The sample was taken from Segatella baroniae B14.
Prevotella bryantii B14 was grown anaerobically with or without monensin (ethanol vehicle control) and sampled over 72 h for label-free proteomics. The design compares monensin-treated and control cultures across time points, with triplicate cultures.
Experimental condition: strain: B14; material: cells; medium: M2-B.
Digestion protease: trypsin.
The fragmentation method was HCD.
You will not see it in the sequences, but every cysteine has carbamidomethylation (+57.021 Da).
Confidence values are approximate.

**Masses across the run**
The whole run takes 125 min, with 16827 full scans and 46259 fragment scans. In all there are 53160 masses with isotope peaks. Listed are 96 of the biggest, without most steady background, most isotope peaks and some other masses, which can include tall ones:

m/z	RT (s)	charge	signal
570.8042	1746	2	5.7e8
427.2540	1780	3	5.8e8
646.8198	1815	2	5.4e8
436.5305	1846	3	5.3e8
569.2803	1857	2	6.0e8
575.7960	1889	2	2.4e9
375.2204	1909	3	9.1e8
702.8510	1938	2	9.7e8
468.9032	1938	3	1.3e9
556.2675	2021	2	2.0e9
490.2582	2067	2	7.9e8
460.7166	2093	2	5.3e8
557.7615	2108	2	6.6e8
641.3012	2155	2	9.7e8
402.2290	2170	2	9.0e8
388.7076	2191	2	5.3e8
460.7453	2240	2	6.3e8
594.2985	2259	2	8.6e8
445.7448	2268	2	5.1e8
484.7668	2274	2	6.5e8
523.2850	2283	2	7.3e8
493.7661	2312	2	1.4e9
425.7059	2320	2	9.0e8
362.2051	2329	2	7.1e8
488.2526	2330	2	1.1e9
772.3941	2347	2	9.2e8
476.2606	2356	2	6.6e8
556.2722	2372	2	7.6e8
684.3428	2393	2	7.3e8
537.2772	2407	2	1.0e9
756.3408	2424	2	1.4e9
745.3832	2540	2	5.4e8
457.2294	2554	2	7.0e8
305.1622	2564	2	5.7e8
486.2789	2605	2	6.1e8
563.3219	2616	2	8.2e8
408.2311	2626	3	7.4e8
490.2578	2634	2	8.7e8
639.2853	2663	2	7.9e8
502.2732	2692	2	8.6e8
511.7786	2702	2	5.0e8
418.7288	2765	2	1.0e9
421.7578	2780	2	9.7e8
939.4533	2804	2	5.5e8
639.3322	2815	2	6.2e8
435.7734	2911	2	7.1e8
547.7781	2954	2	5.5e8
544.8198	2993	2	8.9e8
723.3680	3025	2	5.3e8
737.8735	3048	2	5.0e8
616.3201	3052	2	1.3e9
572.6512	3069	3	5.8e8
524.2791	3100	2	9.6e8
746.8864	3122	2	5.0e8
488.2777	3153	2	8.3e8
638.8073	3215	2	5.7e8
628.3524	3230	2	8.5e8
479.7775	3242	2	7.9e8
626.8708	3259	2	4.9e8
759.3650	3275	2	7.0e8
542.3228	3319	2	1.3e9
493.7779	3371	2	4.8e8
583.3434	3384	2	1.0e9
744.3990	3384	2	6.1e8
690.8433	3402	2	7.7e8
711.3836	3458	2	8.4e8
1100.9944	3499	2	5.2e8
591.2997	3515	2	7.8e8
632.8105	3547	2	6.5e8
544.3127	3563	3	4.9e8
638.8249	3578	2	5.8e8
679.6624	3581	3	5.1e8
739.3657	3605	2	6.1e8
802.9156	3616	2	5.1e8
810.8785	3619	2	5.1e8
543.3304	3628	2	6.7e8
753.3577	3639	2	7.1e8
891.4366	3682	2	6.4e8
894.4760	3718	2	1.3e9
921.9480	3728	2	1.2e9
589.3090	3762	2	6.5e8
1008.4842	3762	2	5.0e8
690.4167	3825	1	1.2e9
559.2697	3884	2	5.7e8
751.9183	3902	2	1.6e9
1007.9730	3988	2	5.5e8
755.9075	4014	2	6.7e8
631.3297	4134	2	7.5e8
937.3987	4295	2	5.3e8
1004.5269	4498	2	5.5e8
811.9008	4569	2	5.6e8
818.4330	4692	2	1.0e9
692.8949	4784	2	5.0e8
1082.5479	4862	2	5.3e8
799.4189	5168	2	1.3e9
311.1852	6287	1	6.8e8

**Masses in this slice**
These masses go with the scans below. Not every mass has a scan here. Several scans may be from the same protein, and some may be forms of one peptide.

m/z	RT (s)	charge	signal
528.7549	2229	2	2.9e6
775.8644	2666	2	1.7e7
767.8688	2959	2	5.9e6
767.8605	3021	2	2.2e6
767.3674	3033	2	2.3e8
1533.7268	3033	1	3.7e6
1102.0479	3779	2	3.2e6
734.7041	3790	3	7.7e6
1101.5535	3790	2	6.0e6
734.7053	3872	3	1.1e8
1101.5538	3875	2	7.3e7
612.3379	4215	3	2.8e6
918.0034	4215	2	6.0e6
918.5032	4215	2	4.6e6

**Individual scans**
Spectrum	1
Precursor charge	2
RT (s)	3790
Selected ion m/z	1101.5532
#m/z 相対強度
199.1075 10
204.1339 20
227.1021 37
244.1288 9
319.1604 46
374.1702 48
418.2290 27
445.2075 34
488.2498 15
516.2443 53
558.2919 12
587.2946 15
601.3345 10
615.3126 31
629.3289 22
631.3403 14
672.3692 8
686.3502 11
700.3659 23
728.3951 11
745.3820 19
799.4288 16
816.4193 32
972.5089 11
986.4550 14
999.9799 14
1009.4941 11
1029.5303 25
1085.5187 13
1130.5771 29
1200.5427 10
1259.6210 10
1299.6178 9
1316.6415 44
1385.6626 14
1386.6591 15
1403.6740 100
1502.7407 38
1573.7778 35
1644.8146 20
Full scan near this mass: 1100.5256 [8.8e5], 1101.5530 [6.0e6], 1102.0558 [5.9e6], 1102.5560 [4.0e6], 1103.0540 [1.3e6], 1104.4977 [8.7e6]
Candidate: LAPEFAAVSGETGGVANNVVDGK
Match probability: 99%
Protein: Uncharacterized protein (PBR_1732, D8DW11, Segatella baroniae)
Peaks accounted for: 204.1339 y2; 319.1604 y3; 418.2290 y4; 631.3403 y6; 745.3820 y7; 816.4193 y8; 972.5089 y10; 1029.5303 y11; 1130.5771 y12; 1259.6210 y13; 1316.6415 y14; 1403.6740 y15; 1502.7407 y16; 1573.7778 y17; 1644.8146 y18; 1009.4941 y21 2+; 558.2919 b5; 629.3289 b6; 700.3659 b7; 799.4288 b8; 1299.6178 y14-NH3; 1385.6626 y15-H2O; 1386.6591 y15-NH3; 601.3345 a6; 672.3692 a7; 199.1075 internal-PE-CO; 227.1021 internal-PE; 244.1288 internal-VSG; 374.1702 internal-PEF; 445.2075 internal-APEF; 516.2443 internal-PEFAA; 615.3126 internal-PEFAAV

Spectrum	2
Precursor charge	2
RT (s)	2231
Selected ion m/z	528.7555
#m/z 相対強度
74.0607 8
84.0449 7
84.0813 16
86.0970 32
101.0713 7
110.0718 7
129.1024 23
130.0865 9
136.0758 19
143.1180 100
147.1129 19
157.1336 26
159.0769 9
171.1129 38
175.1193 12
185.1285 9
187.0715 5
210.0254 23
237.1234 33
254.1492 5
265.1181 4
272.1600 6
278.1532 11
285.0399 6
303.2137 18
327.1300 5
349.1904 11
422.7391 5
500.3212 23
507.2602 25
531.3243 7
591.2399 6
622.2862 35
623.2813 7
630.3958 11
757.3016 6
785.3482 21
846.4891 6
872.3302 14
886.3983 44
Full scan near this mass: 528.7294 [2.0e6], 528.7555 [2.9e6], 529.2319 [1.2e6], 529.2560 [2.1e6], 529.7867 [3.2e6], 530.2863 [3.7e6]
Candidate: AVTYDGTAMK
Match probability: 99%
Protein: Uncharacterized protein (PBR_1732, D8DW11, Segatella baroniae)
Peaks accounted for: 147.1129 y1; 278.1532 y2; 349.1904 y3; 507.2602 y5; 622.2862 y6; 785.3482 y7; 886.3983 y8; 171.1129 b2; 272.1600 b3; 129.1024 y1-H2O; 130.0865 y1-NH3; 254.1492 b3-H2O; 143.1180 a2; 159.0769 internal-GT; 237.1234 internal-TY-CO; 265.1181 internal-TY; 74.0607 immonium T; 84.0813 immonium K-NH3; 136.0758 immonium Y

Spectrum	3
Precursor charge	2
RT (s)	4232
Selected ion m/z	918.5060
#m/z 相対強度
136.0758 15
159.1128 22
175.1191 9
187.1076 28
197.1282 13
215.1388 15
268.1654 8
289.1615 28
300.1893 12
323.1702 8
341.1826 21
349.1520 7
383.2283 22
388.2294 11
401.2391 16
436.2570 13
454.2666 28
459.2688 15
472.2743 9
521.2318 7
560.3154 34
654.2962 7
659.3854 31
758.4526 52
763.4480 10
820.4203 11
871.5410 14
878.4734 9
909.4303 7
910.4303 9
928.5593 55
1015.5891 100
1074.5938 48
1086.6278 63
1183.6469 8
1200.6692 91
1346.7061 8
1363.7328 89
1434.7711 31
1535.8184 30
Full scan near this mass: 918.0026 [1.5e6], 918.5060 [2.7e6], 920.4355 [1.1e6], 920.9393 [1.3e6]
Candidate: SVITAYNASGIVVTAVGGR isolated at M+1
Match probability: 99%
Protein: Uncharacterized protein (PBR_1732, D8DW11, Segatella baroniae)
Peaks accounted for: 175.1191 y1; 289.1615 y3; 388.2294 y4; 459.2688 y5; 560.3154 y6; 659.3854 y7; 758.4526 y8; 871.5410 y9; 928.5593 y10; 1015.5891 y11; 1086.6278 y12; 1200.6692 y13; 1363.7328 y14; 1434.7711 y15; 1535.8184 y16; 187.1076 b2; 300.1893 b3; 401.2391 b4; 472.2743 b5; 820.4203 b8; 1183.6469 y13-NH3; 1346.7061 y14-NH3; 383.2283 b4-H2O; 454.2666 b5-H2O; 159.1128 a2; 197.1282 internal-IT-H2O; 215.1388 internal-IT; 349.1520 internal-AYN; 136.0758 immonium Y

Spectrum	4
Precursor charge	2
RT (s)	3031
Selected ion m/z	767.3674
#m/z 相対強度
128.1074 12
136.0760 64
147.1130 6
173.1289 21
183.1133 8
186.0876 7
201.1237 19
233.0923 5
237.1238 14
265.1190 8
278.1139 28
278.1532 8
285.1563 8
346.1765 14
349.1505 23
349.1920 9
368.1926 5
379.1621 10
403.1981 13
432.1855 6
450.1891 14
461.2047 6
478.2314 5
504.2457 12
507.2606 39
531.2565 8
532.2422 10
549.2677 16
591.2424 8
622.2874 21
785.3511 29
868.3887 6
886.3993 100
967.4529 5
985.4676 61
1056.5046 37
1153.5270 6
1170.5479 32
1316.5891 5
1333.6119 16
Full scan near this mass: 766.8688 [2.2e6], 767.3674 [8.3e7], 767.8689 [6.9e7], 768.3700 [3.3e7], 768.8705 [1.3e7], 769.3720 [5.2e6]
Relative to scan 2, the neutral mass is about 477.22 Da heavier. Shared peaks include scan 2's y1, y2, y3, y5, y6, y7 and y8.
Candidate: VTYNAVTYDGTAMK
Match probability: 99%
Protein: Uncharacterized protein (PBR_1732, D8DW11, Segatella baroniae)
Peaks accounted for: 147.1130 y1; 278.1532 y2; 349.1920 y3; 507.2606 y5; 622.2874 y6; 785.3511 y7; 886.3993 y8; 985.4676 y9; 1056.5046 y10; 1170.5479 y11; 1333.6119 y12; 201.1237 b2; 478.2314 b4; 549.2677 b5; 868.3887 y8-H2O; 967.4529 y9-H2O; 1153.5270 y11-NH3; 1316.5891 y12-NH3; 183.1133 b2-H2O; 346.1765 b3-H2O; 461.2047 b4-NH3; 531.2565 b5-H2O; 532.2422 b5-NH3; 173.1289 a2; 186.0876 internal-NA; 237.1238 internal-TY-CO; 265.1190 internal-TY; 278.1139 internal-YN; 285.1563 internal-NAV; 349.1505 internal-YNA; 379.1621 internal-TYN; 136.0760 immonium Y

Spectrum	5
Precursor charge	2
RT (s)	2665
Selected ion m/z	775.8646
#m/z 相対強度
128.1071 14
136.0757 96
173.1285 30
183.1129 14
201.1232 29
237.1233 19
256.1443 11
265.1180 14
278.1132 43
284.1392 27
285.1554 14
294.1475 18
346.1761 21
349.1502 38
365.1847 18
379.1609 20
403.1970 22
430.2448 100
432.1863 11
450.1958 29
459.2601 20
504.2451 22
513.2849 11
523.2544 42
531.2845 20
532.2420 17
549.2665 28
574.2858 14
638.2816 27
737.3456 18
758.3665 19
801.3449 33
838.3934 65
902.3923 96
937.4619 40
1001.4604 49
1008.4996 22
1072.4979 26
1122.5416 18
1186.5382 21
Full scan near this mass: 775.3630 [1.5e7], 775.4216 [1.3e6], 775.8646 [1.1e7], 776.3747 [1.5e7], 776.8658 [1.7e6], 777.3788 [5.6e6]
Candidate: VTYNAVTYDGTAM(+15.99)K isolated at M+1
Match probability: 99%
Protein: Uncharacterized protein (PBR_1732, D8DW11, Segatella baroniae)
Peaks accounted for: 294.1475 y2; 365.1847 y3; 523.2544 y5; 638.2816 y6; 801.3449 y7; 902.3923 y8; 1001.4604 y9; 1072.4979 y10; 1186.5382 y11; 201.1232 b2; 549.2665 b5; 574.2858 y6-CH4SO; 737.3456 y7-CH4SO; 838.3934 y8-CH4SO; 937.4619 y9-CH4SO; 1008.4996 y10-CH4SO; 1122.5416 y11-CH4SO; 183.1129 b2-H2O; 346.1761 b3-H2O; 532.2420 b5-NH3; 173.1285 a2; 237.1233 internal-TY-CO; 265.1180 internal-TY; 278.1132 internal-YN; 285.1554 internal-NAV; 349.1502 internal-YNA; 379.1609 internal-TYN; 450.1958 internal-TYNA; 136.0757 immonium Y

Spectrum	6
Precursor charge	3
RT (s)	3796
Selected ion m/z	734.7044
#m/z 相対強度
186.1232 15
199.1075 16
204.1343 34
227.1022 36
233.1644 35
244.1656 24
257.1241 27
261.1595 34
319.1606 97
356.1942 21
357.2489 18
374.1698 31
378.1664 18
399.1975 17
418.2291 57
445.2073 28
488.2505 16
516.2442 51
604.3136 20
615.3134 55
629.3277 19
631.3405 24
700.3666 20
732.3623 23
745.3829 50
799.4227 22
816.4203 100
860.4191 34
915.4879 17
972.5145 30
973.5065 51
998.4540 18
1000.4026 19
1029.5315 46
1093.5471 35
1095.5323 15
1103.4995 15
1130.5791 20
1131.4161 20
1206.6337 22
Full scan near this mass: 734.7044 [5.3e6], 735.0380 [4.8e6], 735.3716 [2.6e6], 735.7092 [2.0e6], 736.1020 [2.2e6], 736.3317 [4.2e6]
Same neutral mass as scan 1, at another charge and at about the same time. Recurring here: that scan's y3, y4, y6, y7, y8, y10, y11 and y12.
Candidate: LAPEFAAVSGETGGVANNVVDGK
Match probability: 99%
Protein: Uncharacterized protein (PBR_1732, D8DW11, Segatella baroniae)
Peaks accounted for: 204.1343 y2; 319.1606 y3; 418.2291 y4; 631.3405 y6; 745.3829 y7; 816.4203 y8; 915.4879 y9; 972.5145 y10; 1029.5315 y11; 1130.5791 y12; 629.3277 b6; 700.3666 b7; 186.1232 y2-H2O; 199.1075 internal-PE-CO; 227.1022 internal-PE; 374.1698 internal-PEF; 399.1975 internal-VANN; 445.2073 internal-APEF; 516.2442 internal-PEFAA; 615.3134 internal-PEFAAV

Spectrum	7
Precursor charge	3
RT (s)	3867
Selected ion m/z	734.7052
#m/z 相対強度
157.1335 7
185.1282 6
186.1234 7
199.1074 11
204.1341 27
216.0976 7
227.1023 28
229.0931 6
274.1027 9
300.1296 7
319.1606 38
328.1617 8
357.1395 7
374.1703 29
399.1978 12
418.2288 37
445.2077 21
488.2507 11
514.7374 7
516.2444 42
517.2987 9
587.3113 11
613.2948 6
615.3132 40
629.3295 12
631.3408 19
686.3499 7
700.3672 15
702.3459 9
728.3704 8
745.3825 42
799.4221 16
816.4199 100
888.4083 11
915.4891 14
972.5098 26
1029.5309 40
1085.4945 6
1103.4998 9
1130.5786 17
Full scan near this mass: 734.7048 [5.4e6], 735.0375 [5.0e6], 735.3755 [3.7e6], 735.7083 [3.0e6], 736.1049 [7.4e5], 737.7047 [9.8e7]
The same neutral mass as scan 1, in a different charge state. Recurring here: scan 1's y3, y4, y6, y7, y8, y10, y11 and y12.
Candidate: LAPEFAAVSGETGGVANNVVDGK
Match probability: 99%
Protein: Uncharacterized protein (PBR_1732, D8DW11, Segatella baroniae)
Peaks accounted for: 204.1341 y2; 319.1606 y3; 418.2288 y4; 517.2987 y5; 631.3408 y6; 745.3825 y7; 816.4199 y8; 915.4891 y9; 972.5098 y10; 1029.5309 y11; 1130.5786 y12; 702.3459 y15 2+; 185.1282 b2; 629.3295 b6; 700.3672 b7; 186.1234 y2-H2O; 157.1335 a2; 199.1074 internal-PE-CO; 216.0976 internal-TGG; 227.1023 internal-PE; 229.0931 internal-NN; 274.1027 internal-SGE; 300.1296 internal-ANN; 328.1617 internal-NNV; 374.1703 internal-PEF; 399.1978 internal-VANN; 445.2077 internal-APEF; 516.2444 internal-PEFAA; 615.3132 internal-PEFAAV

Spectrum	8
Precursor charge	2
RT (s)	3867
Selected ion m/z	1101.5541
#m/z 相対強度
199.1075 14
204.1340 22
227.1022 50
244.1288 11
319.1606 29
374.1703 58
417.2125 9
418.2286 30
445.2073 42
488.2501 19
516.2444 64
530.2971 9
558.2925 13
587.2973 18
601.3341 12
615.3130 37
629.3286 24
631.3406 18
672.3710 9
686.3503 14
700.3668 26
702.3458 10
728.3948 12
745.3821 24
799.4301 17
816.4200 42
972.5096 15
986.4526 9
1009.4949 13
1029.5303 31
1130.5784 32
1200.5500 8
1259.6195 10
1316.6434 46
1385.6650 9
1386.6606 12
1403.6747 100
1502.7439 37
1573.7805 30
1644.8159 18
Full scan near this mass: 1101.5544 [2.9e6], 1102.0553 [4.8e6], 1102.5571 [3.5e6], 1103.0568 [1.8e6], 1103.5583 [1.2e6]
Same neutral mass as scan 7, in a different charge state and at about the same time. Recurring here: that scan's y4, y6, y7, y8, y10, y11, y12 and y15 2+.
Candidate: LAPEFAAVSGETGGVANNVVDGK
Match probability: 99%
Protein: Uncharacterized protein (PBR_1732, D8DW11, Segatella baroniae)
Peaks accounted for: 204.1340 y2; 319.1606 y3; 418.2286 y4; 631.3406 y6; 745.3821 y7; 816.4200 y8; 972.5096 y10; 1029.5303 y11; 1130.5784 y12; 1259.6195 y13; 1316.6434 y14; 1403.6747 y15; 702.3458 y15 2+; 1502.7439 y16; 1573.7805 y17; 1644.8159 y18; 1009.4949 y21 2+; 558.2925 b5; 629.3286 b6; 700.3668 b7; 799.4301 b8; 1385.6650 y15-H2O; 530.2971 a5; 601.3341 a6; 672.3710 a7; 199.1075 internal-PE-CO; 227.1022 internal-PE; 244.1288 internal-VSG; 374.1703 internal-PEF; 445.2073 internal-APEF; 516.2444 internal-PEFAA; 615.3130 internal-PEFAAV; 1386.6606 y15-H2O M+1

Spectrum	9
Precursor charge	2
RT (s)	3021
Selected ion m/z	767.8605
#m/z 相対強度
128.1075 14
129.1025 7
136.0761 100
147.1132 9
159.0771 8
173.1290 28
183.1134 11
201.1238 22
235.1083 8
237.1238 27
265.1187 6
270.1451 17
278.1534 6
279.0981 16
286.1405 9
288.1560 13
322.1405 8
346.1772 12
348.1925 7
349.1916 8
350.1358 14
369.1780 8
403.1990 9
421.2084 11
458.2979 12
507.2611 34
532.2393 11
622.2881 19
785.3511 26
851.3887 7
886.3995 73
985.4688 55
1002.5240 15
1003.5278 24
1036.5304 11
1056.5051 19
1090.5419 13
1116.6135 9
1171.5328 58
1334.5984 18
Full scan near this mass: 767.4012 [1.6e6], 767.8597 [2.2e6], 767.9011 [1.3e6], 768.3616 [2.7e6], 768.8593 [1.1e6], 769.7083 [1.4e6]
Against scan 4, this peptide measures about 0.99 Da heavier. The peaks in common include that scan's y2, y3, y5, y6, y7, y8, y9 and y10. Shifted by that mass: that scan's y11 to 1171.5328, y12 to 1334.5984.
Candidate: VTYN(+0.98)AVTYDGTAMK
Match probability: 99%
Protein: Uncharacterized protein (PBR_1732, D8DW11, Segatella baroniae)
Peaks accounted for: 147.1132 y1; 278.1534 y2; 349.1916 y3; 507.2611 y5; 622.2881 y6; 785.3511 y7; 886.3995 y8; 985.4688 y9; 1056.5051 y10; 1171.5328 y11; 1334.5984 y12; 201.1238 b2; 129.1025 y1-H2O; 183.1134 b2-H2O; 346.1772 b3-H2O; 532.2393 b5-H2O; 173.1290 a2; 159.0771 internal-GT; 237.1238 internal-TY-CO; 265.1187 internal-TY; 279.0981 internal-YN(+0.98); 286.1405 internal-N(+0.98)AV; 350.1358 internal-YN(+0.98)A; 136.0761 immonium Y

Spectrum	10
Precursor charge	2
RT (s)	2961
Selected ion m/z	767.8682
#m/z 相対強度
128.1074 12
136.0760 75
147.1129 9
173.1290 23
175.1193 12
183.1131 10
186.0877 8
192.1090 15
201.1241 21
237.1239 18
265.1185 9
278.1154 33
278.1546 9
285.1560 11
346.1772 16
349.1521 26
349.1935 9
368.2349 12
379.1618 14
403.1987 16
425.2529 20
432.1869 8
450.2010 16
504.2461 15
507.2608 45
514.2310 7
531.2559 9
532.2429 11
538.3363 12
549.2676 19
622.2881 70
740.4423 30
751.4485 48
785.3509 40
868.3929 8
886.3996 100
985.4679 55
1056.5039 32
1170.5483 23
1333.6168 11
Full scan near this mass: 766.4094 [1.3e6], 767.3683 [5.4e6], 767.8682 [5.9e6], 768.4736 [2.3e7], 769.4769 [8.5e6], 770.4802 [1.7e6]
Candidate: VTYNAVTYDGTAMK isolated at M+1
Match probability: 99%
Protein: Uncharacterized protein (PBR_1732, D8DW11, Segatella baroniae)
Peaks accounted for: 147.1129 y1; 278.1546 y2; 349.1935 y3; 507.2608 y5; 622.2881 y6; 785.3509 y7; 886.3996 y8; 985.4679 y9; 1056.5039 y10; 1170.5483 y11; 1333.6168 y12; 201.1241 b2; 549.2676 b5; 868.3929 y8-H2O; 183.1131 b2-H2O; 346.1772 b3-H2O; 531.2559 b5-H2O; 532.2429 b5-NH3; 173.1290 a2; 186.0877 internal-NA; 237.1239 internal-TY-CO; 265.1185 internal-TY; 278.1154 internal-YN; 285.1560 internal-NAV; 349.1521 internal-YNA; 379.1618 internal-TYN; 450.2010 internal-TYNA; 136.0760 immonium Y

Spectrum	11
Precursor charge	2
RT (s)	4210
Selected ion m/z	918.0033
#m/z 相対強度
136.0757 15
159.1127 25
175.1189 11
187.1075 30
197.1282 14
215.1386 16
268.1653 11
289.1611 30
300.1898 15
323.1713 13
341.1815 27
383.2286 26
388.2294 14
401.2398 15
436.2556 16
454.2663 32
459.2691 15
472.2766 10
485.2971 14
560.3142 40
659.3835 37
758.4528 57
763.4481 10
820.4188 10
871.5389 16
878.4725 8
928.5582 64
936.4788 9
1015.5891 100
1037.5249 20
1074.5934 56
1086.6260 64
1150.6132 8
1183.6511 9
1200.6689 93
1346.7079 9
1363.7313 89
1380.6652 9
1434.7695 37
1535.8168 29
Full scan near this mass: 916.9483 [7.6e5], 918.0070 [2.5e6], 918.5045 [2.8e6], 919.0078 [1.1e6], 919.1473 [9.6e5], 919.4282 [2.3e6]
Candidate: SVITAYNASGIVVTAVGGR
Match probability: 99%
Protein: Uncharacterized protein (PBR_1732, D8DW11, Segatella baroniae)
Peaks accounted for: 175.1189 y1; 289.1611 y3; 388.2294 y4; 459.2691 y5; 560.3142 y6; 659.3835 y7; 758.4528 y8; 871.5389 y9; 928.5582 y10; 1015.5891 y11; 1086.6260 y12; 1200.6689 y13; 1363.7313 y14; 1434.7695 y15; 1535.8168 y16; 187.1075 b2; 300.1898 b3; 401.2398 b4; 472.2766 b5; 820.4188 b8; 1183.6511 y13-NH3; 1346.7079 y14-NH3; 383.2286 b4-H2O; 454.2663 b5-H2O; 159.1127 a2; 197.1282 internal-IT-H2O; 215.1386 internal-IT; 136.0757 immonium Y

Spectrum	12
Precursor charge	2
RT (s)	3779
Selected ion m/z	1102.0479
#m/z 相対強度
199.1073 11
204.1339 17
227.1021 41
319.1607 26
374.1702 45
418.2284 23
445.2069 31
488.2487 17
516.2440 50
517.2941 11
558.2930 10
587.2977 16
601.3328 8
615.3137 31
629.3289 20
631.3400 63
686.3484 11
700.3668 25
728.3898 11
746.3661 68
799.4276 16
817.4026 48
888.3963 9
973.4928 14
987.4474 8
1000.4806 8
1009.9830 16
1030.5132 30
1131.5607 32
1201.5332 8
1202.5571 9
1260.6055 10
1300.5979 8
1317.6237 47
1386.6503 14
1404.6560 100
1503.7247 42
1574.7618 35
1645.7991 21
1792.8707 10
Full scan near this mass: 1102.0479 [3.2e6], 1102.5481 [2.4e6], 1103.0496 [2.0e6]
Compared with scan 7, this peptide measures about 0.99 Da heavier. Shared peaks include that scan's b6, b7, y2, y3, y4, y5 and y6. Moved by the same mass: scan 7's y7 to 746.3661, y8 to 817.4026, y10 to 973.4928, y11 to 1030.5132, y12 to 1131.5607.
Candidate: LAPEFAAVSGETGGVAN(+0.98)NVVDGK
Match probability: 95%
Protein: Uncharacterized protein (PBR_1732, D8DW11, Segatella baroniae)
Peaks accounted for: 204.1339 y2; 319.1607 y3; 418.2284 y4; 517.2941 y5; 631.3400 y6; 746.3661 y7; 817.4026 y8; 973.4928 y10; 1030.5132 y11; 1131.5607 y12; 1260.6055 y13; 1317.6237 y14; 1404.6560 y15; 1503.7247 y16; 1574.7618 y17; 1645.7991 y18; 1792.8707 y19; 1009.9830 y21 2+; 558.2930 b5; 629.3289 b6; 700.3668 b7; 799.4276 b8; 1300.5979 y14-NH3; 1386.6503 y15-H2O; 601.3328 a6; 199.1073 internal-PE-CO; 227.1021 internal-PE; 374.1702 internal-PEF; 445.2069 internal-APEF; 516.2440 internal-PEFAA; 615.3137 internal-PEFAAV

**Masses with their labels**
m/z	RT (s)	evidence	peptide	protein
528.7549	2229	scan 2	AVTYDGTAMK	Uncharacterized protein (D8DW11)
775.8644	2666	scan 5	VTYNAVTYDGTAM(+15.99)K isolated at M+1	Uncharacterized protein (D8DW11)
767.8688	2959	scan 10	VTYNAVTYDGTAMK isolated at M+1	Uncharacterized protein (D8DW11)
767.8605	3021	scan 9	VTYN(+0.98)AVTYDGTAMK	Uncharacterized protein (D8DW11)
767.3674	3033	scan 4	VTYNAVTYDGTAMK	Uncharacterized protein (D8DW11)
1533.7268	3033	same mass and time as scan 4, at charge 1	VTYNAVTYDGTAMK	Uncharacterized protein (D8DW11)
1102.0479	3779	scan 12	LAPEFAAVSGETGGVAN(+0.98)NVVDGK	Uncharacterized protein (D8DW11)
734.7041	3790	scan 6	LAPEFAAVSGETGGVANNVVDGK	Uncharacterized protein (D8DW11)
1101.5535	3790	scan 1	LAPEFAAVSGETGGVANNVVDGK	Uncharacterized protein (D8DW11)
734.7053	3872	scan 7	LAPEFAAVSGETGGVANNVVDGK	Uncharacterized protein (D8DW11)
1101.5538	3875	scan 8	LAPEFAAVSGETGGVANNVVDGK	Uncharacterized protein (D8DW11)
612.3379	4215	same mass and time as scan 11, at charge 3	SVITAYNASGIVVTAVGGR	Uncharacterized protein (D8DW11)
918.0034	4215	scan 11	SVITAYNASGIVVTAVGGR	Uncharacterized protein (D8DW11)
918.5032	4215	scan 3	SVITAYNASGIVVTAVGGR isolated at M+1	Uncharacterized protein (D8DW11)

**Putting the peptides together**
- Scans 1, 2, 3, 4, 5, 6, 7, 8, 9, 10, 11 and 12: 4 peptides of Uncharacterized protein (PBR_1732, D8DW11, Segatella baroniae). These scans cover residues 23-78 of its 376 residues.